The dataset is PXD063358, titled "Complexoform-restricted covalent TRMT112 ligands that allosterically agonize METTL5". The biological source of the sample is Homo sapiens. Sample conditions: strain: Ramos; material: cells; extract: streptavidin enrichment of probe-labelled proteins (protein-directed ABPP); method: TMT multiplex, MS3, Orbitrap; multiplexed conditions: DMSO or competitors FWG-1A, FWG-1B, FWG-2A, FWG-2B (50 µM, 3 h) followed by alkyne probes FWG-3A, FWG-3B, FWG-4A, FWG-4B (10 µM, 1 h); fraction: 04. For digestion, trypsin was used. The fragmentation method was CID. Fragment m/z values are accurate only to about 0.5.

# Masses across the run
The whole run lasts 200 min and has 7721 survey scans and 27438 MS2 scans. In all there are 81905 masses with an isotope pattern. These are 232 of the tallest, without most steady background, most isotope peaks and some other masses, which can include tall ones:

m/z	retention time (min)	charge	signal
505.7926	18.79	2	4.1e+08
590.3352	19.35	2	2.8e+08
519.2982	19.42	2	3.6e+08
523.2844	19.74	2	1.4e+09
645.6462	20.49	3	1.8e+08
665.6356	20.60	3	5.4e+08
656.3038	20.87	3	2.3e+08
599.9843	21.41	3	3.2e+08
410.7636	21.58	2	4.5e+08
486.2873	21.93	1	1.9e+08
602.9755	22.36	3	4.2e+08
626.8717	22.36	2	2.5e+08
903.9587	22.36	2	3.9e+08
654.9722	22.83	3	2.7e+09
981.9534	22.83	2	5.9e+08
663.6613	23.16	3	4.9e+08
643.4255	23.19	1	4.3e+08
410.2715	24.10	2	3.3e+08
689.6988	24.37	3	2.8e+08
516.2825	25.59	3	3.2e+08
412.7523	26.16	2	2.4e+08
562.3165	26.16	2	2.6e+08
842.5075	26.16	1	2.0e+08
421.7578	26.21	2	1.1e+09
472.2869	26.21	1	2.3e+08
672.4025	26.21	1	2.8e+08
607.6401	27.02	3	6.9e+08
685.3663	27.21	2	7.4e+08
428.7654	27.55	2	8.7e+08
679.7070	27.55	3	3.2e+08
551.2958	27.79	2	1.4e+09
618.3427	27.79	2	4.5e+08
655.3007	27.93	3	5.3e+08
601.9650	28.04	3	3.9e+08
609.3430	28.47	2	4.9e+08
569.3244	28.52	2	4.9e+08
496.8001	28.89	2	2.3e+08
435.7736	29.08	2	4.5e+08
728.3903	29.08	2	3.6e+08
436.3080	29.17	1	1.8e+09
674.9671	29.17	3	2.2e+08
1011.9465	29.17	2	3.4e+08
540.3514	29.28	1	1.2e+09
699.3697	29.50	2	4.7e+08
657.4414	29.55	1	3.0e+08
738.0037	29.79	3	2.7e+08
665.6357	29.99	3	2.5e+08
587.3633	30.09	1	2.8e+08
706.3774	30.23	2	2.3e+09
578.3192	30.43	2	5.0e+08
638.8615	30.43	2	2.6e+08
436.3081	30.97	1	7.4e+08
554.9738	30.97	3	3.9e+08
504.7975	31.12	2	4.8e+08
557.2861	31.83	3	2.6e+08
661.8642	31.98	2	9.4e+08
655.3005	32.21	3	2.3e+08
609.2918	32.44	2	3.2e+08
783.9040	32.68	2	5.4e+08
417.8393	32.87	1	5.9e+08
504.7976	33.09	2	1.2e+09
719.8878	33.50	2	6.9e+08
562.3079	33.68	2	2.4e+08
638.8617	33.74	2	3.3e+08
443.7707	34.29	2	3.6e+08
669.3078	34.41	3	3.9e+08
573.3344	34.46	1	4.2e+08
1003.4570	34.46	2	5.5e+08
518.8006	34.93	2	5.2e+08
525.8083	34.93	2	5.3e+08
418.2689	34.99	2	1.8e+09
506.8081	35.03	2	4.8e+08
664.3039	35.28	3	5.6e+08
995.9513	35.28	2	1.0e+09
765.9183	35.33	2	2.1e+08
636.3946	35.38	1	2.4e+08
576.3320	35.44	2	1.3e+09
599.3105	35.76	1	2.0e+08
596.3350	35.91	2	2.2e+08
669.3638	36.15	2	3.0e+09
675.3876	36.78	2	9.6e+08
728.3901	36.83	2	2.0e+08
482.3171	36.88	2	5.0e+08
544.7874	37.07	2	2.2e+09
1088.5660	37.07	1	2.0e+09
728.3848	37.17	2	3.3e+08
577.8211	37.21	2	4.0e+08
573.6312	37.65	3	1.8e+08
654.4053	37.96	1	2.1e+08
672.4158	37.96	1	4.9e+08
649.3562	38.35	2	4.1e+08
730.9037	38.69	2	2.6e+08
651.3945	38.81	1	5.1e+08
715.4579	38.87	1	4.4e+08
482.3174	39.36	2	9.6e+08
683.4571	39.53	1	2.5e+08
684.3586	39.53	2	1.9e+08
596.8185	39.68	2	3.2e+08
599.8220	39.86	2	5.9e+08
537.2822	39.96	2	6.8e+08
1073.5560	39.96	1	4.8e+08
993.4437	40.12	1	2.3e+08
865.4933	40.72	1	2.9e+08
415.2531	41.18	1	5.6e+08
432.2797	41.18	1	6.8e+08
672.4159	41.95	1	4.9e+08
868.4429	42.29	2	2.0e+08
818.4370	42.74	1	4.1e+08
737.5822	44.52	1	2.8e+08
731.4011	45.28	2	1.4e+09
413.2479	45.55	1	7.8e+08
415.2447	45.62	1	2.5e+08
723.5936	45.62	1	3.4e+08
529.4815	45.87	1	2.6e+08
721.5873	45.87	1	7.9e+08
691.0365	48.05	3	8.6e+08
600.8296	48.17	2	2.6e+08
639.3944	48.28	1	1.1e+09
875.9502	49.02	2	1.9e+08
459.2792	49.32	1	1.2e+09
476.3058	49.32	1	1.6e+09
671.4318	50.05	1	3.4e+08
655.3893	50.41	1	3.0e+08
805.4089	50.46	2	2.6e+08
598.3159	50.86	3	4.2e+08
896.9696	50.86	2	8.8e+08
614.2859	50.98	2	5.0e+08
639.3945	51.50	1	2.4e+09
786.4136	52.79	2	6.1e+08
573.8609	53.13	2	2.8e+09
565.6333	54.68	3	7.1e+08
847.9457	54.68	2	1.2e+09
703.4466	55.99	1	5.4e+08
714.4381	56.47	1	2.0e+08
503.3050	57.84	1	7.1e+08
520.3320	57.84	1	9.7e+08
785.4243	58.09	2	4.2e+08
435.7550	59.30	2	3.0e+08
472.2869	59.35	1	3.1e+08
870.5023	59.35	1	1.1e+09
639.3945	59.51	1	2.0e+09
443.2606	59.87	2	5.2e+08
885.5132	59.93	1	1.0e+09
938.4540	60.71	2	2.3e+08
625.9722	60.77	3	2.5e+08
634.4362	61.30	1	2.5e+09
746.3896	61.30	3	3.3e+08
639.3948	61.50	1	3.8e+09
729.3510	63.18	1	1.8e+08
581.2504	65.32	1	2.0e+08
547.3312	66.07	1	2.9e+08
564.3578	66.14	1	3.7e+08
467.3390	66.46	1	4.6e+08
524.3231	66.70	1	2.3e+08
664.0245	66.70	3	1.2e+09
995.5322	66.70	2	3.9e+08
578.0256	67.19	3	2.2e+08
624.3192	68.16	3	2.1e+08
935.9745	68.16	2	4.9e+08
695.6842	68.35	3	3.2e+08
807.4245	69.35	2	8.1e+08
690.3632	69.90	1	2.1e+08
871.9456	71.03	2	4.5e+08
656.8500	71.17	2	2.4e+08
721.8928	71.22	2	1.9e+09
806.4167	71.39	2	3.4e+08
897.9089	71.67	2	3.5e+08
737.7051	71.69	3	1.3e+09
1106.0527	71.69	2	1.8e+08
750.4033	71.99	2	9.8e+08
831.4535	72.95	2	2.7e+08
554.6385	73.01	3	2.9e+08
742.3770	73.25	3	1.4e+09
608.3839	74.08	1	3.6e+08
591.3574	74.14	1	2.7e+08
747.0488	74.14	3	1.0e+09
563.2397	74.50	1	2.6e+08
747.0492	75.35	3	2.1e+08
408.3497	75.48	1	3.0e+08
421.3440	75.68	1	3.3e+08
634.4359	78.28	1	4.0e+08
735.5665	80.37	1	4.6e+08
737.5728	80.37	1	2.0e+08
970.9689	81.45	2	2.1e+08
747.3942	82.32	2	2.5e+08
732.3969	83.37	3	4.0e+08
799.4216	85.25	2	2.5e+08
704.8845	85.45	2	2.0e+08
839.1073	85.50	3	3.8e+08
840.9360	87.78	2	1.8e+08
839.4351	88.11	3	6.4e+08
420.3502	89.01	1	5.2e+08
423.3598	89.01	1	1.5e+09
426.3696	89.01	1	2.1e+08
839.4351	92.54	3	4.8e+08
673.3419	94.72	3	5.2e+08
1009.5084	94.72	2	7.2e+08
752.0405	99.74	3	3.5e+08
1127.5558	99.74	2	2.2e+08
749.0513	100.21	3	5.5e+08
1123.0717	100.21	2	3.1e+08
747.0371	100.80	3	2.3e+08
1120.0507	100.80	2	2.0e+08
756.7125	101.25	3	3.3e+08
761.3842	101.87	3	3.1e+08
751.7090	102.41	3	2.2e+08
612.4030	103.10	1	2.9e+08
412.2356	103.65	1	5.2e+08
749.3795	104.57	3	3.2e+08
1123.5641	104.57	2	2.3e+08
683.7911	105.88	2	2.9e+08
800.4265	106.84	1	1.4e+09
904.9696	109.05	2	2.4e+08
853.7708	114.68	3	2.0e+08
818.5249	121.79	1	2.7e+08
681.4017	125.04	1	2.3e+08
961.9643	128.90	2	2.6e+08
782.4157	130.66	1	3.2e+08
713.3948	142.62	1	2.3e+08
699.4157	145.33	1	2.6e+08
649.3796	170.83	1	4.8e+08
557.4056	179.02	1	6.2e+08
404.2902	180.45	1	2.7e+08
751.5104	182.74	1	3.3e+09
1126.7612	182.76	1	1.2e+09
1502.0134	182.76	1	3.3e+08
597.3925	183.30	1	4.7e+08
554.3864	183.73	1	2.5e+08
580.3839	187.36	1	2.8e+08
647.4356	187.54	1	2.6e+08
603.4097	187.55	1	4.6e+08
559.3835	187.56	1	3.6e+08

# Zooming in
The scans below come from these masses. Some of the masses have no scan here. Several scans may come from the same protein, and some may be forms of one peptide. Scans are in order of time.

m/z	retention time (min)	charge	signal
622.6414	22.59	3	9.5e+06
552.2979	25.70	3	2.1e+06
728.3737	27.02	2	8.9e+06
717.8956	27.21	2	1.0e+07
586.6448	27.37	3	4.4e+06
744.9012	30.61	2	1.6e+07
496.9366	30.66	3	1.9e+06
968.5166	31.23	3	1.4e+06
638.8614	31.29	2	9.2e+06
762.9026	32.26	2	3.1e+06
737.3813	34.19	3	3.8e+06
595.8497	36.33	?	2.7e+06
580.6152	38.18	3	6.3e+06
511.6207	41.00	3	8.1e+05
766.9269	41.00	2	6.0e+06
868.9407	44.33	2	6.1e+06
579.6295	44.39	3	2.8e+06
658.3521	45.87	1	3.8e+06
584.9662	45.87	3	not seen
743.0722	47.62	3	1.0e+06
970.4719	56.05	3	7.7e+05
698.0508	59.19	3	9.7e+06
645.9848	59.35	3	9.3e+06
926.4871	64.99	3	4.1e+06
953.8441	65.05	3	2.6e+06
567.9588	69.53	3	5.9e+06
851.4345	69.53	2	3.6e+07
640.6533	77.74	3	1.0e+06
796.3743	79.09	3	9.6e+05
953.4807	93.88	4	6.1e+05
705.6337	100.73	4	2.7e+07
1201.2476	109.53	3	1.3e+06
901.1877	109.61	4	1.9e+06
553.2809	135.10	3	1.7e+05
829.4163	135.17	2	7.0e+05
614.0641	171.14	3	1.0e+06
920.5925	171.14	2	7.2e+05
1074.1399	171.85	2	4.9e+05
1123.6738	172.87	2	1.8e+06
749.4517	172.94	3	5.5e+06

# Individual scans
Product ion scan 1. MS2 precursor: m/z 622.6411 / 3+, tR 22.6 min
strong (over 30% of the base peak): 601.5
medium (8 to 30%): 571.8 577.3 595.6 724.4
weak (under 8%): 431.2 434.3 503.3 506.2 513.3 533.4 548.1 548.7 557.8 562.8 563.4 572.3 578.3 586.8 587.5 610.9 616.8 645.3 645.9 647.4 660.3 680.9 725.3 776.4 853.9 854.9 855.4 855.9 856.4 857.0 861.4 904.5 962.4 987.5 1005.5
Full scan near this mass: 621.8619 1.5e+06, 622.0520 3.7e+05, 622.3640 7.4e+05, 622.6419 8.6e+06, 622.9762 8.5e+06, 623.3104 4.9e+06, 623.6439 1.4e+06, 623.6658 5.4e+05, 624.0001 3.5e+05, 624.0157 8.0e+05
Likeliest peptide: (tmtpro)-EVNEQTHFASM(ox)PR
How sure: 0.99
From: NF-kappa-B-repressing factor (NKRF, O15226)
Fragment annotation: 506.2 [y4] | 577.3 [y5 +A] | 724.4 [y6 +F] | 861.4 [y7 +H] | 431.2 [y7++] | 962.4 [y8 +T] | 434.3 [b1 +(tmtpro)-E] | 533.4 [b2 +V] | 647.4 [b3 +N] | 776.4 [b4 +E] | 904.5 [b5 +Q] | 1005.5 [b6 +T] | 503.3 [b6++] | 571.8 [b7++ +H] | 645.3 [b8++ +F] | 680.9 [b9++ +A] | 601.5 [y10-H2O++] | 578.3 [y5 isotope] | 725.3 [y6 isotope]

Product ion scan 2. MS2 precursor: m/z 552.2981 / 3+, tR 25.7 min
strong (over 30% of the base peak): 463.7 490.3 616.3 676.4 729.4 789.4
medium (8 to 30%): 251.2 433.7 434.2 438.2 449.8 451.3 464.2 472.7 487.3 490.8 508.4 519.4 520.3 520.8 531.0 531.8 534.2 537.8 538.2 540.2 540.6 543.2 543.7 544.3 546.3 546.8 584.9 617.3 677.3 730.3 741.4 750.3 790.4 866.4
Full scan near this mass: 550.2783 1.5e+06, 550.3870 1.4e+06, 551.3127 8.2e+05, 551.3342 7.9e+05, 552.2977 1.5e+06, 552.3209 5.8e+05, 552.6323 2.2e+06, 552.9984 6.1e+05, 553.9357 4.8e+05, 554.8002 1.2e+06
Likeliest peptide: (tmtpro)-QQDLHLESPQR
How sure: 0.99
From: Coiled-coil domain-containing protein 86 (CCDC86, Q9H6F5)
Fragment annotation: 487.3 [y4] | 616.3 [y5 +E] | 729.4 [y6 +L] | 866.4 [y7 +H] | 433.7 [y7++] | 490.3 [y8++ +L] | 676.4 [b3 +(tmtpro)-QQD] | 789.4 [b4 +L] | 463.7 [b5++ +H] | 520.3 [b6++ +L] | 584.9 [b7++ +E] | 546.3 [precursor-H2O+++] | 617.3 [y5 isotope] | 677.3 [b3 isotope] | 730.3 [y6 isotope] | 790.4 [b4 isotope]

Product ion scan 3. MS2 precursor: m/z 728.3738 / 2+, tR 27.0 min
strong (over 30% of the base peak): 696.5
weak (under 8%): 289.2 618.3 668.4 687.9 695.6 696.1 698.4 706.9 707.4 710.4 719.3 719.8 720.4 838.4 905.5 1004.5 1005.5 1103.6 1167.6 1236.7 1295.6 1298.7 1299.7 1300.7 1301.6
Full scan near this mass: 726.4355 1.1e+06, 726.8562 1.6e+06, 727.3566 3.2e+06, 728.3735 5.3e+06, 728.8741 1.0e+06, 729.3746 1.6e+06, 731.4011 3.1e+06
Likeliest peptide: (tmtpro)-M(ox)VSAEISENR
How sure: 0.90
From: Splicing regulator SDE2 (SDE2, Q6IQ49)
Fragment annotation: 289.2 [y2 +NR] | 838.4 [b5] | 1167.6 [b8 +ISE] | 719.3 [precursor-H2O++]

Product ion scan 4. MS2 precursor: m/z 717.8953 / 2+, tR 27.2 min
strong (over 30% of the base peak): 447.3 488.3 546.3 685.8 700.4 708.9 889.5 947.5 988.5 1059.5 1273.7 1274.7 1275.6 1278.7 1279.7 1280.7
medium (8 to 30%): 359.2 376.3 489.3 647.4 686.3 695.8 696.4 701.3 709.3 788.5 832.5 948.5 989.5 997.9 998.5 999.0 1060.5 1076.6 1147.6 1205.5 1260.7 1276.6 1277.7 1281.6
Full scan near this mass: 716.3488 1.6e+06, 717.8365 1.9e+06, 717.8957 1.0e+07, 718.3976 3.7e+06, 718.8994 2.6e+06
Likeliest peptide: (tmtpro)-AAVTGQDEAIR
How sure: 0.99
From: Ankyrin repeat domain-containing protein 16 (ANKRD16, Q6P6B7)
Fragment annotation: 359.2 [y3 +AIR] | 488.3 [y4 +E] | 788.5 [y7 +GQD] | 889.5 [y8 +T] | 988.5 [y9 +V] | 1059.5 [y10 +A] | 376.3 [b1 +(tmtpro)-A] | 447.3 [b2 +A] | 546.3 [b3 +V] | 647.4 [b4 +T] | 832.5 [b6 +GQ] | 947.5 [b7 +D] | 1076.6 [b8 +E] | 1147.6 [b9 +A] | 1260.7 [b10 +I] | 686.3 [b5-H2O] | 708.9 [precursor-H2O++] | 489.3 [y4 isotope] | 948.5 [b7 isotope] | 989.5 [y9 isotope] | 1060.5 [y10 isotope]

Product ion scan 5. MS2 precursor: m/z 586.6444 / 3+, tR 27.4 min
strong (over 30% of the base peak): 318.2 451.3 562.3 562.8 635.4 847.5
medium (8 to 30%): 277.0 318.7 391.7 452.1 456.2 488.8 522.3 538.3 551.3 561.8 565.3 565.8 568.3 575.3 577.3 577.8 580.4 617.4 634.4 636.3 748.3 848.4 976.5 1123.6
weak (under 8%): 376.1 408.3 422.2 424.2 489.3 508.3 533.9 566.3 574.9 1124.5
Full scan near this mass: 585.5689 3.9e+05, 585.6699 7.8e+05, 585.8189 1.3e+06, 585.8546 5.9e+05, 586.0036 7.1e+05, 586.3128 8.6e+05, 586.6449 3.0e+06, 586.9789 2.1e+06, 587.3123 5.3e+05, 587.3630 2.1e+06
Likeliest peptide: (tmtpro)-GQEEVEM(ox)PSK(tmtpro)
How sure: 0.99
From: Protein RRP5 homolog (PDCD11, Q14690)
Fragment annotation: 451.3 [y1 +K(tmtpro)] | 538.3 [y2 +S] | 635.4 [y3 +P] | 318.2 [y3++] | 391.7 [y4++ +M(ox)] | 456.2 [y5++ +E] | 748.3 [b4] | 847.5 [b5 +V] | 424.2 [b5++] | 976.5 [b6 +E] | 488.8 [b6++] | 1123.6 [b7 +M(ox)] | 562.3 [b7++] | 617.4 [y3-H2O] | 452.1 [y1 isotope] | 636.3 [y3 isotope] | 848.4 [b5 isotope] | 1124.5 [b7 isotope]

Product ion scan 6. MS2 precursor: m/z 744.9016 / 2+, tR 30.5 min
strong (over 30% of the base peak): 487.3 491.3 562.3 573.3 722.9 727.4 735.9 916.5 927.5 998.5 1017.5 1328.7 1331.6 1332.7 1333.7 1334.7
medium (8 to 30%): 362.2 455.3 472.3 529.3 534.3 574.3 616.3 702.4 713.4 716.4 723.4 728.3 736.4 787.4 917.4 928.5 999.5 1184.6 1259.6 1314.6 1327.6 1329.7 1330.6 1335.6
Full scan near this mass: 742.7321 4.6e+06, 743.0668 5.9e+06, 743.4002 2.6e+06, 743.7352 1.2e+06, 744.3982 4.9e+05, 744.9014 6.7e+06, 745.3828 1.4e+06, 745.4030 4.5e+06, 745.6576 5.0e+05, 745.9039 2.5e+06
Likeliest peptide: (tmtpro)-GEAPGAETPSLR
How sure: 0.99
From: Transmembrane and ubiquitin-like domain-containing protein 1 (TMUB1, Q9BVT8)
Fragment annotation: 472.3 [y4] | 573.3 [y5 +T] | 702.4 [y6 +E] | 927.5 [y9 +PGA] | 998.5 [y10 +A] | 362.2 [b1 +(tmtpro)-G] | 491.3 [b2 +E] | 562.3 [b3 +A] | 716.4 [b5 +PG] | 787.4 [b6 +A] | 916.5 [b7 +E] | 1017.5 [b8 +T] | 1314.6 [b11 +PSL] | 534.3 [a3] | 455.3 [y4-NH3 or y9-H2O++] | 735.9 [precursor-H2O++] | 574.3 [y5 isotope] | 917.4 [b7 isotope] | 928.5 [y9 isotope]

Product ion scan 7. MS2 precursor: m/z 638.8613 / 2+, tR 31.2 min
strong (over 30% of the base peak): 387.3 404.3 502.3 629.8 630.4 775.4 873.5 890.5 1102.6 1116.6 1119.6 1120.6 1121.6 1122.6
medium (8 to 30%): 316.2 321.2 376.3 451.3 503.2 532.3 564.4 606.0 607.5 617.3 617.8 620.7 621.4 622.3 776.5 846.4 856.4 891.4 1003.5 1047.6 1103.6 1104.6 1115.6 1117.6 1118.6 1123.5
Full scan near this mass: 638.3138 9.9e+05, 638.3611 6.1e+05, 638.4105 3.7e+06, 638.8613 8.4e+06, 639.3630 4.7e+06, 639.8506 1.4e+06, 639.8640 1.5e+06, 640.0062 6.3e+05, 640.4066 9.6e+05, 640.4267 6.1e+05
Likeliest peptide: (tmtpro)-VQQDDLVR
How sure: 0.99
From: Kelch-like protein 18 (KLHL18, O94889)
Fragment annotation: 387.3 [y3 +LVR] | 502.3 [y4 +D] | 617.3 [y5 +D] | 873.5 [y7 +QQ] | 404.3 [b1 +(tmtpro)-V] | 532.3 [b2 +Q] | 775.4 [b4 +QD] | 890.5 [b5 +D] | 1003.5 [b6 +L] | 1102.6 [b7 +V] | 856.4 [y7-NH3] | 376.3 [a1] | 629.8 [precursor-H2O++] | 503.2 [y4 isotope] | 776.5 [b4 isotope] | 891.4 [b5 isotope] | 1103.6 [b7 isotope]

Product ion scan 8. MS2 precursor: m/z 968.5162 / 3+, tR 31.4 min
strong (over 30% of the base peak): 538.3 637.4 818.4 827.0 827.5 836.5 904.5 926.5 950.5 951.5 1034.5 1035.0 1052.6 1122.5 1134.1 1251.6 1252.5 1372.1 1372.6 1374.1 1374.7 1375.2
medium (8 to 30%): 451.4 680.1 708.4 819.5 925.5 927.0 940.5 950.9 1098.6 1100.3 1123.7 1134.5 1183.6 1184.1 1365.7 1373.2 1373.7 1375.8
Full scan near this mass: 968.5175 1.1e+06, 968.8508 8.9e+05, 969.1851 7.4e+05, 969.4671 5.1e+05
Likeliest peptide: (tmtpro)-SQSEEQEEPAK(tmtpro)TDQAVSK(tmtpro)
How sure: 0.99
From: Calcium-independent phospholipase A2-gamma (PNPLA8, Q9NP80)
Fragment annotation: 451.4 [y1 +K(tmtpro)] | 538.3 [y2 +S] | 637.4 [y3 +V] | 708.4 [y4 +A] | 836.5 [y5 +Q] | 951.5 [y6 +D] | 1052.6 [y7 +T] | 827.0 [y10++ +PAK(tmtpro)] | 1122.5 [b7] | 1251.6 [b8 +E] | 926.5 [b11++ +PAK(tmtpro)] | 1035.0 [b13++ +TD] | 1098.6 [b14++ +Q] | 1134.1 [b15++ +A] | 1183.6 [b16++ or y16-H2O++] | 1123.7 [b7 isotope] | 1252.5 [b8 isotope]

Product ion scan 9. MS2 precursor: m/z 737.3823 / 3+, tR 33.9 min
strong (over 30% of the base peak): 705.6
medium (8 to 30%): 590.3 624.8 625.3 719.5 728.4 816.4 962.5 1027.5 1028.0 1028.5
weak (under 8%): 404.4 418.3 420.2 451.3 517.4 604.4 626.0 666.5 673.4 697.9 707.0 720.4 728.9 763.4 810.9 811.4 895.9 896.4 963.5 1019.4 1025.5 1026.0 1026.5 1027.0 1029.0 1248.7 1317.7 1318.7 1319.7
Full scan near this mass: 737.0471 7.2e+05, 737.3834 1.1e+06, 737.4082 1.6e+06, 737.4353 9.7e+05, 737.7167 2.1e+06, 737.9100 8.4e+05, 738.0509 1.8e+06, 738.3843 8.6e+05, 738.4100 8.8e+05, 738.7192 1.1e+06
Likeliest peptide: (tmtpro)-DAGADLDK(tmtpro)PEPTC(cam)GR
How sure: 0.90
From: NF-kappa-B inhibitor beta (NFKBIB, Q15653)
Fragment annotation: 590.3 [y5] | 719.5 [y6 +E] | 816.4 [y7 +P] | 1248.7 [y8 +K(tmtpro)] | 624.8 [y8++] | 895.9 [y14++] | 420.2 [b1 +(tmtpro)-D] | 962.5 [b7] | 697.9 [b8++ +K(tmtpro)] | 810.9 [b10++ +PE] | 673.4 [y9-H2O++] | 720.4 [y6 isotope] | 963.5 [b7 isotope]

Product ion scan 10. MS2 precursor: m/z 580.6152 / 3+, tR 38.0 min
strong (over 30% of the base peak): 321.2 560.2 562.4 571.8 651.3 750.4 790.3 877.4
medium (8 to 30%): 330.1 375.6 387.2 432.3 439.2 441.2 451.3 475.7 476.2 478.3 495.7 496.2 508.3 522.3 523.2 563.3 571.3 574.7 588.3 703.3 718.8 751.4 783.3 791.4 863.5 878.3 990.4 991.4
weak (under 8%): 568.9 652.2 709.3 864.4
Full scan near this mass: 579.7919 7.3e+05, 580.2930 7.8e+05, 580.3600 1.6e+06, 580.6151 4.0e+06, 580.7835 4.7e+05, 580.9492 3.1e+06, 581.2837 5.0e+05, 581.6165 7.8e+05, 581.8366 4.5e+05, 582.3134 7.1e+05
Likeliest peptide: (tmtpro)-DAC(cam)VISSDFHER
How sure: 0.99
From: Transmembrane 9 superfamily member 2 (TM9SF2, Q99805)
Fragment annotation: 441.2 [y3 +HER] | 588.3 [y4 +F] | 703.3 [y5 +D] | 790.3 [y6 +S] | 877.4 [y7 +S] | 439.2 [y7++] | 990.4 [y8 +I] | 495.7 [y8++] | 651.3 [b3 +(tmtpro)-DAC(cam)] | 750.4 [b4 +V] | 863.5 [b5 +I] | 475.7 [b6++ +S] | 718.8 [b10++] | 783.3 [b11++ +E] | 571.3 [y4-NH3] | 574.7 [precursor-H2O+++] | 652.2 [b3 isotope] | 751.4 [b4 isotope] | 791.4 [y6 isotope] | 864.4 [b5 isotope] | 878.3 [y7 isotope] | 991.4 [y8 isotope]

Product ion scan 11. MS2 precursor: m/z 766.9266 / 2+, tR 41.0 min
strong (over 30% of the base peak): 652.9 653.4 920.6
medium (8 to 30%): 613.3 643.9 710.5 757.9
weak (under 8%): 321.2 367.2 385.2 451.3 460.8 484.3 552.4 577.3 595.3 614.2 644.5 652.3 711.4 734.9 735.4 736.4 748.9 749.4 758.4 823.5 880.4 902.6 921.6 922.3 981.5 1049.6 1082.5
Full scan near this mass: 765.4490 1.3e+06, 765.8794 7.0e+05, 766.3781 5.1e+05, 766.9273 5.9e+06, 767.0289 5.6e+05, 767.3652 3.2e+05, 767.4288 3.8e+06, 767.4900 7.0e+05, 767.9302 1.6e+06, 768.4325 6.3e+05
Likeliest peptide: LDPGTEPLGTTK(tmtpro)
How sure: 0.99
From: Testis-expressed protein 264 (TEX264, Q9Y6I9)
Fragment annotation: 451.3 [y1 +K(tmtpro)] | 552.4 [y2 +T] | 653.4 [y3 +T] | 710.5 [y4 +G] | 920.6 [y6 +PL] | 460.8 [y6++] | 1049.6 [y7 +E] | 652.9 [y10++ +PGT] | 484.3 [b5] | 613.3 [b6 +E] | 880.4 [b9 +PLG] | 981.5 [b10 +T] | 1082.5 [b11 +T] | 902.6 [y6-H2O] | 643.9 [y10-H2O++] | 595.3 [b6-H2O] | 757.9 [precursor-H2O++] | 614.2 [b6 isotope] | 711.4 [y4 isotope] | 921.6 [y6 isotope]

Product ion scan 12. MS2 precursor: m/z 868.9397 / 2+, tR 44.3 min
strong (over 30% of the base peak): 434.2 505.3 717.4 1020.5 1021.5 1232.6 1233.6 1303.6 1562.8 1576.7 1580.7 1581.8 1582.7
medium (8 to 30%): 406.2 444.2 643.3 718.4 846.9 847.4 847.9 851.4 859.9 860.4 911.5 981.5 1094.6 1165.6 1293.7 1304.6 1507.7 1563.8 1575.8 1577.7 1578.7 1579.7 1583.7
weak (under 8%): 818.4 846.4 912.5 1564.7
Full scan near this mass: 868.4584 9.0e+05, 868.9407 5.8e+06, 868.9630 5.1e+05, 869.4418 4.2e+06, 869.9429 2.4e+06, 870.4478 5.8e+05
Likeliest peptide: (tmtpro)-EAPDTYLAQGPDR
How sure: 0.99
From: NF-kappa-B inhibitor beta (NFKBIB, Q15653)
Fragment annotation: 444.2 [y4] | 643.3 [y6 +AQ] | 1020.5 [y9 +TYL] | 1232.6 [y11 +PD] | 1303.6 [y12 +A] | 434.2 [b1 +(tmtpro)-E] | 505.3 [b2 +A] | 717.4 [b4 +PD] | 818.4 [b5 +T] | 981.5 [b6 +Y] | 1094.6 [b7 +L] | 1165.6 [b8 +A] | 1293.7 [b9 +Q] | 1562.8 [b12 +GPD] | 406.2 [a1] | 859.9 [precursor-H2O++] | 718.4 [b4 isotope] | 1021.5 [y9 isotope] | 1233.6 [y11 isotope] | 1304.6 [y12 isotope] | 1563.8 [b12 isotope]

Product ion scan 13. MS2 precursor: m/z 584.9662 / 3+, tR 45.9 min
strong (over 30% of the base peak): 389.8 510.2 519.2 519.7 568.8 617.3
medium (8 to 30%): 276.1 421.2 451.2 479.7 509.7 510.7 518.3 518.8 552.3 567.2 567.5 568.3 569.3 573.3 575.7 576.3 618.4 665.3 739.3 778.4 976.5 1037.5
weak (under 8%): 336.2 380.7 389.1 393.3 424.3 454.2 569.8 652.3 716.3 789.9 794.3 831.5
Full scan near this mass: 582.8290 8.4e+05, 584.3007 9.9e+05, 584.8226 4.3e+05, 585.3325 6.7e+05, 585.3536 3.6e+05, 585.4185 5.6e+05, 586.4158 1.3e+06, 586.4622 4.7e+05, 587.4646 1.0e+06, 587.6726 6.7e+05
Likeliest peptide: (tmtpro)-SC(cam)IEQDVVNQTR
How sure: 0.90
From: Gametocyte-specific factor 1 (GTSF1, Q8WW33)
Fragment annotation: 276.1 [y2 +TR] | 518.3 [y4 +NQ] | 617.3 [y5 +V] | 716.3 [y6 +V] | 831.5 [y7 +D] | 552.3 [b2 +(tmtpro)-SC(cam)] | 665.3 [b3 +I] | 794.3 [b4 +E] | 1037.5 [b6 +QD] | 519.2 [b6++] | 568.8 [b7++ +V] | 739.3 [b10++ +VNQ] | 789.9 [b11++ +T] | 510.2 [b6-H2O++]

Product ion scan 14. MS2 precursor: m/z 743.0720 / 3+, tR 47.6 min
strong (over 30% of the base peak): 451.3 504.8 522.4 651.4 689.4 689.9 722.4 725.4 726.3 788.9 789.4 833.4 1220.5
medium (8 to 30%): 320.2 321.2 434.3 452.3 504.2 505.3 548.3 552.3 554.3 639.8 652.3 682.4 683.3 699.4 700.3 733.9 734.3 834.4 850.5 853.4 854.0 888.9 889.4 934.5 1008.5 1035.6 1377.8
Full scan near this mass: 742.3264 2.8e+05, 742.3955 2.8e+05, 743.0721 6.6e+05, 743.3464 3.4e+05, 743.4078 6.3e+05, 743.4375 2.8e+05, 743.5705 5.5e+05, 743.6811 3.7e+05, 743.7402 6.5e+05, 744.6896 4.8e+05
Likeliest peptide: (tmtpro)-Q(deam)VGSGVTTDQVQAEAK(tmtpro)
How sure: 0.98
From: Immunoglobulin heavy constant mu (IGHM, P01871) (or a close relative)
Fragment annotation: 451.3 [y1 +K(tmtpro)] | 522.4 [y2 +A] | 651.4 [y3 +E] | 722.4 [y4 +A] | 850.5 [y5 +Q] | 434.3 [b1 +(tmtpro)-Q(deam)] | 734.3 [b5] | 833.4 [b6 +V] | 934.5 [b7 +T] | 1035.6 [b8 +T] | 639.8 [b10++ +DQ] | 1377.8 [b11 +V] | 689.4 [b11++] | 788.9 [b13++ +QA] | 853.4 [b14++ +E] | 888.9 [b15++ +A] | 505.3 [a2 or y2-NH3] | 452.3 [y1 isotope] | 652.3 [y3 isotope] | 834.4 [b6 isotope]

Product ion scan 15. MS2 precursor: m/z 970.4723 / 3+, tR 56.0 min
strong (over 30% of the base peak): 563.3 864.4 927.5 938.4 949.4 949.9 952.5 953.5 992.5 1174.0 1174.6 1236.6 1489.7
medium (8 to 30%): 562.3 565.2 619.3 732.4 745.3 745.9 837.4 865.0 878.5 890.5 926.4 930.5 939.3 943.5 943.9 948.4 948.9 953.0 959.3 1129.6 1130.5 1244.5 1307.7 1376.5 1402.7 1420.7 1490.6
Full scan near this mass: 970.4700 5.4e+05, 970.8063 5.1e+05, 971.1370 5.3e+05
Likeliest peptide: (tmtpro)-AGEGLGTSSGDAISGTDHNSLDSSLTR
How sure: 0.99
From: Proline-rich protein 12 (PRR12, Q9ULL5)
Fragment annotation: 563.3 [y5] | 878.5 [y8 +SLD] | 992.5 [y9 +N] | 1129.6 [y10 +H] | 565.2 [y10++] | 1244.5 [y11 +D] | 1402.7 [y13 +GT] | 1489.7 [y14 +S] | 745.3 [y14++] | 837.4 [y16++ +AI] | 1174.6 [y24++] | 562.3 [b3 +(tmtpro)-AGE] | 619.3 [b4 +G] | 732.4 [b5 +L] | 890.5 [b7 +GT] | 1236.6 [b11] | 1307.7 [b12 +A] | 1420.7 [b13 +I] | 959.3 [b18++] | 1174.0 [b22++] | 1490.6 [y14 isotope]

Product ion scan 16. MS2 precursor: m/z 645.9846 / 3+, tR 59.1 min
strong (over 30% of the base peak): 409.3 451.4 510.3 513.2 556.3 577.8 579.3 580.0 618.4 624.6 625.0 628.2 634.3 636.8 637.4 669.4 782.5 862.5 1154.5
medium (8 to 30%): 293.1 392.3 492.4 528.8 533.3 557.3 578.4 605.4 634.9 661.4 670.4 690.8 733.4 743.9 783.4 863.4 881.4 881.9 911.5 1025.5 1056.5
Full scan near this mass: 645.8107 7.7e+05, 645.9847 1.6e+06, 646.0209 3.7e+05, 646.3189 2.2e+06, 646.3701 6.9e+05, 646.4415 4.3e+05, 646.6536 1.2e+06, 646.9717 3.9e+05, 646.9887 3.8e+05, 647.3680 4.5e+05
Likeliest peptide: (tmtpro)-SPEDEYELLM(ox)PHR
How sure: 0.99
From: Germinal center-associated signaling and motility protein (GCSAM, Q8N6F7)
Fragment annotation: 409.3 [y3 +PHR] | 556.3 [y4 +M(ox)] | 669.4 [y5 +L] | 782.5 [y6 +L] | 911.5 [y7 +E] | 618.4 [b3 +(tmtpro)-SPE] | 733.4 [b4 +D] | 862.5 [b5 +E] | 1025.5 [b6 +Y] | 513.2 [b6++] | 1154.5 [b7 +E] | 577.8 [b7++] | 634.3 [b8++ +L] | 690.8 [b9++ +L] | 881.4 [b12++ +M(ox)PH] | 1056.5 [y8-H2O] | 528.8 [y8-H2O++] | 557.3 [y4 isotope] | 670.4 [y5 isotope] | 783.4 [y6 isotope] | 863.4 [b5 isotope]

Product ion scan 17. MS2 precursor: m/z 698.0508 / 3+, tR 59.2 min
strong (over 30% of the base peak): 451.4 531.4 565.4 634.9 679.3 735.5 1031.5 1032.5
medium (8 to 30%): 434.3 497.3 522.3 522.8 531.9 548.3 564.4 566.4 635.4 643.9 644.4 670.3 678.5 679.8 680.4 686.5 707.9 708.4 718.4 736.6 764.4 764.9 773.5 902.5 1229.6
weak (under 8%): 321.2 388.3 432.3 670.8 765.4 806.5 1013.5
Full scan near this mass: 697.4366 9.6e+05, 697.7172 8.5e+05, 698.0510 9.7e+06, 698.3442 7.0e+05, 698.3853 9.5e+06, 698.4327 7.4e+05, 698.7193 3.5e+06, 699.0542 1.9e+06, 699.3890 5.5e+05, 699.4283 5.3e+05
Likeliest peptide: (tmtpro)-EPIEEEPTGAGLNK(tmtpro)
How sure: 0.99
From: Splicing regulator SDE2 (SDE2, Q6IQ49)
Fragment annotation: 451.4 [y1 +K(tmtpro)] | 565.4 [y2 +N] | 678.5 [y3 +L] | 735.5 [y4 +G] | 806.5 [y5 +A] | 432.3 [y6++ +G] | 434.3 [b1 +(tmtpro)-E] | 644.4 [b3 +PI] | 773.5 [b4 +E] | 902.5 [b5 +E] | 1031.5 [b6 +E] | 1229.6 [b8 +PT] | 643.9 [b9++ +G] | 679.3 [b10++ +A] | 707.9 [b11++ +G] | 764.4 [b12++ +L] | 548.3 [y2-NH3] | 718.4 [y4-NH3] | 1013.5 [b6-H2O] | 634.9 [b9-H2O++] | 670.3 [b10-H2O++] | 522.8 [y8-NH3++ or y8-H2O++] | 531.4 [b2 or y8++] | 566.4 [y2 isotope] | 736.6 [y4 isotope] | 1032.5 [b6 isotope]

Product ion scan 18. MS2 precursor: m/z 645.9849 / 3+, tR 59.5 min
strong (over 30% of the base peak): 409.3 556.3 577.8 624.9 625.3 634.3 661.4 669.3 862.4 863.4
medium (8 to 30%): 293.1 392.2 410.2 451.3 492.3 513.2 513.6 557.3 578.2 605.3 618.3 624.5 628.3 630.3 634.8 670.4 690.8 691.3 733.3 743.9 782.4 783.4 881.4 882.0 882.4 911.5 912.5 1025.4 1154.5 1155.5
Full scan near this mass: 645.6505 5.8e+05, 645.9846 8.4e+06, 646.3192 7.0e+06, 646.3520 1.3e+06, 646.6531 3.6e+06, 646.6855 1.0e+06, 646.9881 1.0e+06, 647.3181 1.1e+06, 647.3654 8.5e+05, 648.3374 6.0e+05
Same precursor as scan 16 and at about the same time. The peaks in common include scan 16's b8++, b9++, b12++, y3, y4, y5, y6 and y7.
Likeliest peptide: (tmtpro)-SPEDEYELLM(ox)PHR
How sure: 0.99
From: Germinal center-associated signaling and motility protein (GCSAM, Q8N6F7)
Fragment annotation: 409.3 [y3 +PHR] | 556.3 [y4 +M(ox)] | 669.3 [y5 +L] | 782.4 [y6 +L] | 911.5 [y7 +E] | 618.3 [b3 +(tmtpro)-SPE] | 733.3 [b4 +D] | 862.4 [b5 +E] | 1025.4 [b6 +Y] | 513.6 [b6++] | 1154.5 [b7 +E] | 577.8 [b7++] | 634.3 [b8++ +L] | 690.8 [b9++ +L] | 881.4 [b12++ +M(ox)PH] | 625.3 [b8-H2O++] | 410.2 [y3 isotope] | 557.3 [y4 isotope] | 783.4 [y6 isotope] | 863.4 [b5 isotope] | 1155.5 [b7 isotope]

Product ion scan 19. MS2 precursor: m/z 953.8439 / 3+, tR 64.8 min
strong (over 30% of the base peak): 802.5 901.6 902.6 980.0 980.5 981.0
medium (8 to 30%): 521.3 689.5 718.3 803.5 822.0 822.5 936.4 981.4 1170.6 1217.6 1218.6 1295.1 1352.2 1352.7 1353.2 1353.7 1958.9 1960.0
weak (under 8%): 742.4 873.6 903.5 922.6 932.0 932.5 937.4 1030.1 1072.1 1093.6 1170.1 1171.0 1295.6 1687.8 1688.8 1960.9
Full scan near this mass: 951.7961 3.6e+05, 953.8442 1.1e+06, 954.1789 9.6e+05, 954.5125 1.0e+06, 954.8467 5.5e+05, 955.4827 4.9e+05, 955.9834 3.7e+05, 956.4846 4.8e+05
Likeliest peptide: (tmtpro)-SEPALVPPK(tmtpro)DEEAAVSTEEPR
How sure: 0.90
From: Protein prenyltransferase alpha subunit repeat-containing protein 1 (PTAR1, Q7Z6K3)
Fragment annotation: 718.3 [y6] | 1217.6 [y11] | 932.0 [y14++ +PK(tmtpro)D] | 1958.9 [y15 +P] | 980.5 [y15++] | 1170.6 [y19++] | 521.3 [b2 +(tmtpro)-SE] | 689.5 [b4 +PA] | 802.5 [b5 +L] | 901.6 [b6 +V] | 822.0 [b10++] | 1072.1 [b15++] | 1295.1 [b19++] | 922.6 [y14-H2O++] | 873.6 [a6] | 803.5 [b5 isotope] | 902.6 [b6 isotope] | 1218.6 [y11 isotope] | 1960.0 [y15 isotope]

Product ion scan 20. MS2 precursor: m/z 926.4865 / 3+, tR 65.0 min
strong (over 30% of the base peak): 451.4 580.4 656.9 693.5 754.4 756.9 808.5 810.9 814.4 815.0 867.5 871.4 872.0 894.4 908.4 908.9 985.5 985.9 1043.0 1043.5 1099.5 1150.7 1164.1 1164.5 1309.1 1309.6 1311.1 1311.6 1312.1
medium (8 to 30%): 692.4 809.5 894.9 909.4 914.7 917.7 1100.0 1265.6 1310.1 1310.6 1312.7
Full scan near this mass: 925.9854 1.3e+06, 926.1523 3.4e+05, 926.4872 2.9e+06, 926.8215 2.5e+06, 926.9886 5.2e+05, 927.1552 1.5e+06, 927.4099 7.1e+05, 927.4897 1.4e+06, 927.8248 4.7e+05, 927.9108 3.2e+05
Likeliest peptide: (tmtpro)-K(tmtpro)ETESEAEDNLDDLEK(tmtpro)
How sure: 0.99
From: Serine/arginine repetitive matrix protein 1 (SRRM1, Q8IYB3)
Fragment annotation: 451.4 [y1 +K(tmtpro)] | 580.4 [y2 +E] | 693.5 [y3 +L] | 808.5 [y4 +D] | 1150.7 [y7 +NLD] | 1265.6 [y8 +D] | 656.9 [b6++] | 692.4 [b7++ +A] | 756.9 [b8++ +E] | 814.4 [b9++ +D] | 871.4 [b10++ +N] | 985.5 [b12++ +LD] | 1043.0 [b13++ +D] | 1099.5 [b14++ +L] | 1164.1 [b15++ +E] | 809.5 [y4 isotope]

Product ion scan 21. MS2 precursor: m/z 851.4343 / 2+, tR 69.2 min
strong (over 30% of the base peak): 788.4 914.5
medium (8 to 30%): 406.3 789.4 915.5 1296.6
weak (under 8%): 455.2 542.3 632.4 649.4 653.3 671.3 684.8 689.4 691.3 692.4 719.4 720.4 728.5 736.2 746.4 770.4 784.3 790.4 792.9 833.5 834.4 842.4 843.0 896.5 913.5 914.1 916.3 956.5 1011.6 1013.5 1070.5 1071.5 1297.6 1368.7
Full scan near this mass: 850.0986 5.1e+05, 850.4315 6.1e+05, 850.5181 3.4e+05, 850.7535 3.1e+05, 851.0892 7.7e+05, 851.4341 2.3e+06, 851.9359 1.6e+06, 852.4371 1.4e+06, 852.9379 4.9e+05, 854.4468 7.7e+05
Likeliest peptide: (tmtpro)-TPEGGPAPPPYSEV
How sure: 0.99
From: Lysosomal-associated transmembrane protein 5 (LAPTM5, Q13571)
Fragment annotation: 691.3 [y6] | 788.4 [y7 +P] | 956.5 [y9 +PA] | 1013.5 [y10 +G] | 1070.5 [y11 +G] | 1296.6 [y13 +PE] | 406.3 [b1 +(tmtpro)-T] | 632.4 [b3 +PE] | 689.4 [b4 +G] | 746.4 [b5 +G] | 914.5 [b7 +PA] | 1011.6 [b8 +P] | 1368.7 [b11 +PPY] | 770.4 [y7-H2O] | 671.3 [b4-H2O] | 728.5 [b5-H2O] | 896.5 [b7-H2O] | 789.4 [y7 isotope] | 915.5 [b7 isotope] | 1071.5 [y11 isotope] | 1297.6 [y13 isotope]

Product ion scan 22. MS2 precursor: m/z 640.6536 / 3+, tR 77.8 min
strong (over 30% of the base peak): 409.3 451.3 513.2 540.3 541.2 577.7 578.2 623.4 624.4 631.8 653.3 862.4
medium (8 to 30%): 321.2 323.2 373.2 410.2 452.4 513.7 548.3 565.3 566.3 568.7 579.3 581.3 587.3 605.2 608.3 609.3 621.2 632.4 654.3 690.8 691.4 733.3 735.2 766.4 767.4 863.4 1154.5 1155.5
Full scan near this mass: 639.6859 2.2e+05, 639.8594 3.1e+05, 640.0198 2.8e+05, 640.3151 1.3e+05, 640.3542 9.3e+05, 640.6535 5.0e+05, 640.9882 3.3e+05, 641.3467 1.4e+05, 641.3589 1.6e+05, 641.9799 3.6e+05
Relative to scan 16, the neutral mass is about 15.99 Da lighter. Recurring here: that scan's b4, b5, b6++, b7, b7++, b9++ and y3. Moved by the same mass: that scan's y4 to 540.3, y5 to 653.3, y6 to 766.4.
Likeliest peptide: (tmtpro)-SPEDEYELLMPHR
How sure: 0.99
From: Germinal center-associated signaling and motility protein (GCSAM, Q8N6F7)
Fragment annotation: 409.3 [y3 +PHR] | 540.3 [y4 +M] | 653.3 [y5 +L] | 766.4 [y6 +L] | 733.3 [b4] | 862.4 [b5 +E] | 513.2 [b6++ +Y] | 1154.5 [b7 +E] | 577.7 [b7++] | 690.8 [b9++ +LL] | 410.2 [y3 isotope] | 541.2 [y4 isotope] | 654.3 [y5 isotope] | 863.4 [b5 isotope] | 1155.5 [b7 isotope]

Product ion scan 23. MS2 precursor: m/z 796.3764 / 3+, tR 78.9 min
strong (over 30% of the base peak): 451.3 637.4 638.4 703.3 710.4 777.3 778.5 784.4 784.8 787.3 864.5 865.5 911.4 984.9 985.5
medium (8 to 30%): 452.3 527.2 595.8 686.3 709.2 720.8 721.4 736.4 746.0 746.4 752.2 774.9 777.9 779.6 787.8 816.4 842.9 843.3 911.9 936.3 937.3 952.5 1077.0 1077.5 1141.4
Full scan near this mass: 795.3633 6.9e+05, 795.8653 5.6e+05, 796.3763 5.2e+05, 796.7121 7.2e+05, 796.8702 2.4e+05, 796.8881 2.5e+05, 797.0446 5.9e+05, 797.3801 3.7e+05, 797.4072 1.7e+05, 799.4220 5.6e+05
Likeliest peptide: (tmtpro)-ESLGGTETEYSLLHM(ox)PSTD
How sure: 0.80
Runners-up: anything else (0.20)
From: Germinal center-associated signaling and motility protein (GCSAM, Q8N6F7), if the peptide is right
Fragment annotation: 703.3 [y6] | 816.4 [y7 +L] | 686.3 [b10++] | 842.9 [b13++ +SLL] | 911.4 [b14++ +H] | 984.9 [b15++ +M(ox)] | 1077.0 [b17++ +PS] | 595.8 [b9-H2O++] | 777.3 [b12-H2O++]

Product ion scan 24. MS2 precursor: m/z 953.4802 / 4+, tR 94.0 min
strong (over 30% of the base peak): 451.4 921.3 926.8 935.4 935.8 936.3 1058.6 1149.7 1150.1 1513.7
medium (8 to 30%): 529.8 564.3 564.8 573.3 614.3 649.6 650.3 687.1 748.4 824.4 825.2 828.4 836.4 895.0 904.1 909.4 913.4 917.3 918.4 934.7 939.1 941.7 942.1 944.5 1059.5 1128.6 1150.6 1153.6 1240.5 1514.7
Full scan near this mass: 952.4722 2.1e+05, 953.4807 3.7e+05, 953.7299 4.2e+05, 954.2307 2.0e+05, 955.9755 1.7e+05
Likeliest peptide: (tmtpro)-VDSTEYEVASQPEVETSPLGDGASPGPEQVK(tmtpro)
How sure: 0.90
From: Y+L amino acid transporter 1 (SLC7A7, Q9UM01)
Fragment annotation: 451.4 [y1 +K(tmtpro)] | 1058.6 [y7] | 529.8 [y7++] | 573.3 [y8++ +S] | 828.4 [y14++] | 1149.7 [y20++] | 836.4 [b5] | 614.3 [b8++ +YEV] | 1513.7 [b11 +ASQ] | 944.5 [y6-NH3] | 1128.6 [b7 or y8-NH3] | 1059.5 [y7 isotope] | 1514.7 [b11 isotope]

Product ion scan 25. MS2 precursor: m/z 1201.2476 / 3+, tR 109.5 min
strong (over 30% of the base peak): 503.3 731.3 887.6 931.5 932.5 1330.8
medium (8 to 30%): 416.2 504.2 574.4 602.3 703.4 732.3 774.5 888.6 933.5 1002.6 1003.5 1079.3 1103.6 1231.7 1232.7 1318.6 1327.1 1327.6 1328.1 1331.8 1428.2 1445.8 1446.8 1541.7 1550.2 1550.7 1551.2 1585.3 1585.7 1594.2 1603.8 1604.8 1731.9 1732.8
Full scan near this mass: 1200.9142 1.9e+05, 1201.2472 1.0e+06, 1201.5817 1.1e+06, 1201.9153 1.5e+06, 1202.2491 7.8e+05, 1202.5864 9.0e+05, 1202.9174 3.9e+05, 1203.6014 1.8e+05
Likeliest peptide: (tmtpro)-GLVEAIDTQVDGTGADTM(ox)SDTSSVSLEVSPGSR
How sure: 0.99
From: Testis-expressed protein 264 (TEX264, Q9Y6I9)
Fragment annotation: 416.2 [y4] | 503.3 [y5 +S] | 602.3 [y6 +V] | 731.3 [y7 +E] | 931.5 [y9 +SL] | 1079.3 [y22++] | 574.4 [b3 +(tmtpro)-GLV] | 703.4 [b4 +E] | 774.5 [b5 +A] | 887.6 [b6 +I] | 1002.6 [b7 +D] | 1103.6 [b8 +T] | 1231.7 [b9 +Q] | 1330.8 [b10 +V] | 1445.8 [b11 +D] | 1603.8 [b13 +GT] | 1731.9 [b15 +GA] | 1550.7 [b28++] | 1594.2 [b29++ +S] | 1585.7 [b13-H2O] | 1327.1 [b24-H2O++] | 504.2 [y5 isotope] | 732.3 [y7 isotope] | 888.6 [b6 isotope] | 932.5 [y9 isotope] | 1003.5 [b7 isotope] | 1232.7 [b9 isotope] | 1331.8 [b10 isotope] | 1446.8 [b11 isotope] | 1604.8 [b13 isotope] | 1732.8 [b15 isotope]

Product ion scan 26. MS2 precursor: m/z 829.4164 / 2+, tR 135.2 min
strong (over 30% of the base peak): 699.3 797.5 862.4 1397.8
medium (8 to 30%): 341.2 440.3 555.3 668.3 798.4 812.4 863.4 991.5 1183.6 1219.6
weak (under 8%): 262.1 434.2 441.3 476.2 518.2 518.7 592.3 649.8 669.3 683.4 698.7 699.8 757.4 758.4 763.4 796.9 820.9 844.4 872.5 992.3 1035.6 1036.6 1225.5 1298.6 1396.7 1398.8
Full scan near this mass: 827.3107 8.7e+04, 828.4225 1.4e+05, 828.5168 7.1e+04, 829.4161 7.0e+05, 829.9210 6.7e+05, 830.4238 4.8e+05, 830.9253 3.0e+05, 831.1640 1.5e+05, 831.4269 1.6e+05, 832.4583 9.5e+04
Likeliest peptide: (tmtpro)-EPIIDYFDVQD
How sure: 0.90
From: Transcriptional repressor NF-X1 (NFX1, Q12986)
Fragment annotation: 262.1 [y2 +QD] | 476.2 [y4 +DV] | 434.2 [b1 +(tmtpro)-E] | 757.4 [b4 +PII] | 872.5 [b5 +D] | 1035.6 [b6 +Y] | 1396.7 [b9 +FDV]

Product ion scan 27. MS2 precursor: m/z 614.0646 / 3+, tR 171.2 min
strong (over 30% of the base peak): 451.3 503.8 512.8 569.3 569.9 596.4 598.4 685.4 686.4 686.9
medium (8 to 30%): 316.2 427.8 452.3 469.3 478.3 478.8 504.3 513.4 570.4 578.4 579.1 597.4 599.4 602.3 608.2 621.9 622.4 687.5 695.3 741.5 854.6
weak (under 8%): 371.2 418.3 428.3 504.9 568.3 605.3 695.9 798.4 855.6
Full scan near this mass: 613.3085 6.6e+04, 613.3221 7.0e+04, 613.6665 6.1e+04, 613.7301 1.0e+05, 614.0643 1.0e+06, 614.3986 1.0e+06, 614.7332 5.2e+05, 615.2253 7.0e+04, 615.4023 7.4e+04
Likeliest peptide: (tmtpro)-IPLLLTSLSFK(tmtpro)
How sure: 0.99
From: Protein RRP5 homolog (PDCD11, Q14690)
Fragment annotation: 451.3 [y1 +K(tmtpro)] | 598.4 [y2 +F] | 685.4 [y3 +S] | 798.4 [y4 +L] | 418.3 [b1 +(tmtpro)-I] | 741.5 [b4 +PLL] | 371.2 [b4++] | 854.6 [b5 +L] | 427.8 [b5++] | 478.3 [b6++ +T] | 578.4 [b8++ +SL] | 622.4 [b9++ +S] | 695.3 [b10++ +F] | 469.3 [b6-H2O++] | 512.8 [b7-H2O++] | 569.3 [b8-H2O++] | 608.2 [precursor-H2O+++] | 452.3 [y1 isotope] | 599.4 [y2 isotope] | 855.6 [b5 isotope]

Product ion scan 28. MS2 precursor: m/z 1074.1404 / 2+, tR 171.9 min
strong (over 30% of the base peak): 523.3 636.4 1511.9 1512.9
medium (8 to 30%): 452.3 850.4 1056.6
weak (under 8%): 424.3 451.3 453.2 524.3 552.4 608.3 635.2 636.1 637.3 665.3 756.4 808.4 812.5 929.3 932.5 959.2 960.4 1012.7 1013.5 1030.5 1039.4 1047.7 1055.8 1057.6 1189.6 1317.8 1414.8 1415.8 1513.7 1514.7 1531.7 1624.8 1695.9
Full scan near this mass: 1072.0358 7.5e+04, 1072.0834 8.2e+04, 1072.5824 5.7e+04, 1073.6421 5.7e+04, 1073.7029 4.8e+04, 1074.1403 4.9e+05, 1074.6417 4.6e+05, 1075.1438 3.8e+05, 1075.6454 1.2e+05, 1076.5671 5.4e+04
Likeliest peptide: (tmtpro)-FAIPPSFASIFLTK(tmtpro)
How sure: 0.99
From: Immunoglobulin heavy constant mu (IGHM, P01871) (or a close relative)
Fragment annotation: 451.3 [y1 +K(tmtpro)] | 552.4 [y2 +T] | 1012.7 [y6] | 1414.8 [y10] | 1511.9 [y11 +P] | 756.4 [y11++] | 1624.8 [y12 +I] | 1695.9 [y13 +A] | 452.3 [b1 +(tmtpro)-F] | 523.3 [b2 +A] | 636.4 [b3 +I] | 424.3 [a1] | 608.3 [a3] | 453.2 [b1 isotope] | 524.3 [b2 isotope] | 637.3 [b3 isotope] | 1415.8 [y10 isotope] | 1512.9 [y11 isotope]

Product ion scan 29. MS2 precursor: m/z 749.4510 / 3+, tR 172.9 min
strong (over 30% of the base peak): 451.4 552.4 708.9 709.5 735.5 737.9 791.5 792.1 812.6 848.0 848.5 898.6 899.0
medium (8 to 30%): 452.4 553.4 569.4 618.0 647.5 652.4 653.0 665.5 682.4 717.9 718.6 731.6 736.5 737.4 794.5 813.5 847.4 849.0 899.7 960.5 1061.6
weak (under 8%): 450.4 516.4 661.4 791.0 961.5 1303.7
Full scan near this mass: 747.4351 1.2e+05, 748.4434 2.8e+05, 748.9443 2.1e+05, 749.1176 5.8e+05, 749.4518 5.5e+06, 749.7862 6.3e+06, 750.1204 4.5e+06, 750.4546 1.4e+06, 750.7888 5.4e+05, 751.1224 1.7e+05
Compared with scan 28, this peptide measures about 99.06 Da heavier. The peaks in common include that scan's y1 and y2. Shifted by that mass: scan 28's b3 to 735.5 (b4 here).
Likeliest peptide: (tmtpro)-VFAIPPSFASIFLTK(tmtpro)
How sure: 0.90
From: Immunoglobulin heavy constant mu (IGHM, P01871) (or a close relative)
Fragment annotation: 451.4 [y1 +K(tmtpro)] | 552.4 [y2 +T] | 665.5 [y3 +L] | 812.6 [y4 +F] | 735.5 [b4] | 618.0 [b9++] | 661.4 [b10++ +S] | 717.9 [b11++ +I] | 791.5 [b12++ +F] | 848.0 [b13++ +L] | 898.6 [b14++ +T] | 647.5 [y3-H2O] | 794.5 [y4-H2O] | 1303.7 [b10-H2O] | 652.4 [b10-H2O++] | 708.9 [b11-H2O++] | 452.4 [y1 isotope] | 553.4 [y2 isotope] | 736.5 [b4 isotope] | 813.5 [y4 isotope]

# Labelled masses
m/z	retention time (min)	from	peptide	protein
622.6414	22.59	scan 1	(tmtpro)-EVNEQTHFASM(ox)PR	NKRF
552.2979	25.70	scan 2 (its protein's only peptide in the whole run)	(tmtpro)-QQDLHLESPQR	CCDC86 (rests on one peptide)
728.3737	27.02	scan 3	(tmtpro)-M(ox)VSAEISENR	SDE2
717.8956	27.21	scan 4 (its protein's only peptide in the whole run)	(tmtpro)-AAVTGQDEAIR	ANKRD16 (rests on one peptide)
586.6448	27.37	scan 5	(tmtpro)-GQEEVEM(ox)PSK(tmtpro)	PDCD11
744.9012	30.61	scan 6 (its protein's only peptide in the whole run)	(tmtpro)-GEAPGAETPSLR	TMUB1 (rests on one peptide)
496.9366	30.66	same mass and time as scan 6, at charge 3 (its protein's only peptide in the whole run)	(tmtpro)-GEAPGAETPSLR	TMUB1 (rests on one peptide)
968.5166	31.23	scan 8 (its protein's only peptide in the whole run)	(tmtpro)-SQSEEQEEPAK(tmtpro)TDQAVSK(tmtpro)	PNPLA8 (rests on one peptide)
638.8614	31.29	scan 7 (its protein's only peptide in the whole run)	(tmtpro)-VQQDDLVR	KLHL18 (rests on one peptide)
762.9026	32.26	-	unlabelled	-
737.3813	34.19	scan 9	(tmtpro)-DAGADLDK(tmtpro)PEPTC(cam)GR	NFKBIB
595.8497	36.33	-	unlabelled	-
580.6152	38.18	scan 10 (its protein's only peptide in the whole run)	(tmtpro)-DAC(cam)VISSDFHER	TM9SF2 (rests on one peptide)
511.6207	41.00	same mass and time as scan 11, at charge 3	LDPGTEPLGTTK(tmtpro)	TEX264
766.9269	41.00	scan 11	LDPGTEPLGTTK(tmtpro)	TEX264
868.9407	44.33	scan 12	(tmtpro)-EAPDTYLAQGPDR	NFKBIB
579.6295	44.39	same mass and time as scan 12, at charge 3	(tmtpro)-EAPDTYLAQGPDR	NFKBIB
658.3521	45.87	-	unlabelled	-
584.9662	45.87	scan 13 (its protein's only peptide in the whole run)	(tmtpro)-SC(cam)IEQDVVNQTR	GTSF1 (rests on one peptide)
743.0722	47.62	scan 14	(tmtpro)-Q(deam)VGSGVTTDQVQAEAK(tmtpro)	IGHM (or a close relative)
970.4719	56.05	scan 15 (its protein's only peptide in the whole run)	(tmtpro)-AGEGLGTSSGDAISGTDHNSLDSSLTR	PRR12 (rests on one peptide)
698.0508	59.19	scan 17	(tmtpro)-EPIEEEPTGAGLNK(tmtpro)	SDE2
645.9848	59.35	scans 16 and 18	(tmtpro)-SPEDEYELLM(ox)PHR	GCSAM
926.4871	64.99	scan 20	(tmtpro)-K(tmtpro)ETESEAEDNLDDLEK(tmtpro)	SRRM1
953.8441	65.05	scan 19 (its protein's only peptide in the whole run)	(tmtpro)-SEPALVPPK(tmtpro)DEEAAVSTEEPR	PTAR1 (rests on one peptide)
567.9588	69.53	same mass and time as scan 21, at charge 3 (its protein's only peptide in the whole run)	(tmtpro)-TPEGGPAPPPYSEV	LAPTM5 (rests on one peptide)
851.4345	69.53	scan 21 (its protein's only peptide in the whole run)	(tmtpro)-TPEGGPAPPPYSEV	LAPTM5 (rests on one peptide)
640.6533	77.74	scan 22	(tmtpro)-SPEDEYELLMPHR	GCSAM
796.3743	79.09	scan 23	(tmtpro)-ESLGGTETEYSLLHM(ox)PSTD (uncertain)	GCSAM, if the peptide is right
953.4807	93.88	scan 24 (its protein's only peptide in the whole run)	(tmtpro)-VDSTEYEVASQPEVETSPLGDGASPGPEQVK(tmtpro)	SLC7A7 (rests on one peptide)
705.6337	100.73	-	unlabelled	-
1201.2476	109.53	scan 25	(tmtpro)-GLVEAIDTQVDGTGADTM(ox)SDTSSVSLEVSPGSR	TEX264
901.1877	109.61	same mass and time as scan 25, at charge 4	(tmtpro)-GLVEAIDTQVDGTGADTM(ox)SDTSSVSLEVSPGSR	TEX264
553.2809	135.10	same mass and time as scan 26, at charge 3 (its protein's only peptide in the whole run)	(tmtpro)-EPIIDYFDVQD	NFX1 (rests on one peptide)
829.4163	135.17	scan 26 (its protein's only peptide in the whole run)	(tmtpro)-EPIIDYFDVQD	NFX1 (rests on one peptide)
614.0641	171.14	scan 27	(tmtpro)-IPLLLTSLSFK(tmtpro)	PDCD11
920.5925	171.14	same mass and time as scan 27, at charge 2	(tmtpro)-IPLLLTSLSFK(tmtpro)	PDCD11
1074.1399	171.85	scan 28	(tmtpro)-FAIPPSFASIFLTK(tmtpro)	IGHM (or a close relative)
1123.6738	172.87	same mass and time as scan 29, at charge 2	(tmtpro)-VFAIPPSFASIFLTK(tmtpro)	IGHM (or a close relative)
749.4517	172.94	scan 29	(tmtpro)-VFAIPPSFASIFLTK(tmtpro)	IGHM (or a close relative)

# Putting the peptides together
- Scans 3 and 17: 2 peptides of Splicing regulator SDE2 (SDE2, Q6IQ49). These scans cover residues 182-191 and 328-341 of its 451 residues.
- Scans 5 and 27: 2 peptides of Protein RRP5 homolog (PDCD11, Q14690). These scans cover residues 1178-1188 and 1446-1455 of its 1871 residues.
- Scans 9 and 12: 2 peptides of NF-kappa-B inhibitor beta (NFKBIB, Q15653). These scans cover residues 156-168 and 228-242 of its 356 residues.
- Scans 11 and 25: 2 peptides of Testis-expressed protein 264 (TEX264, Q9Y6I9). These scans cover residues 204-236 and 289-300 of its 313 residues.
- Scans 14, 28 and 29: 3 peptides of Immunoglobulin heavy constant mu (IGHM, P01871). These scans cover residues 154-169 and 224-238 of its 474 residues. Each could also come from a close relative.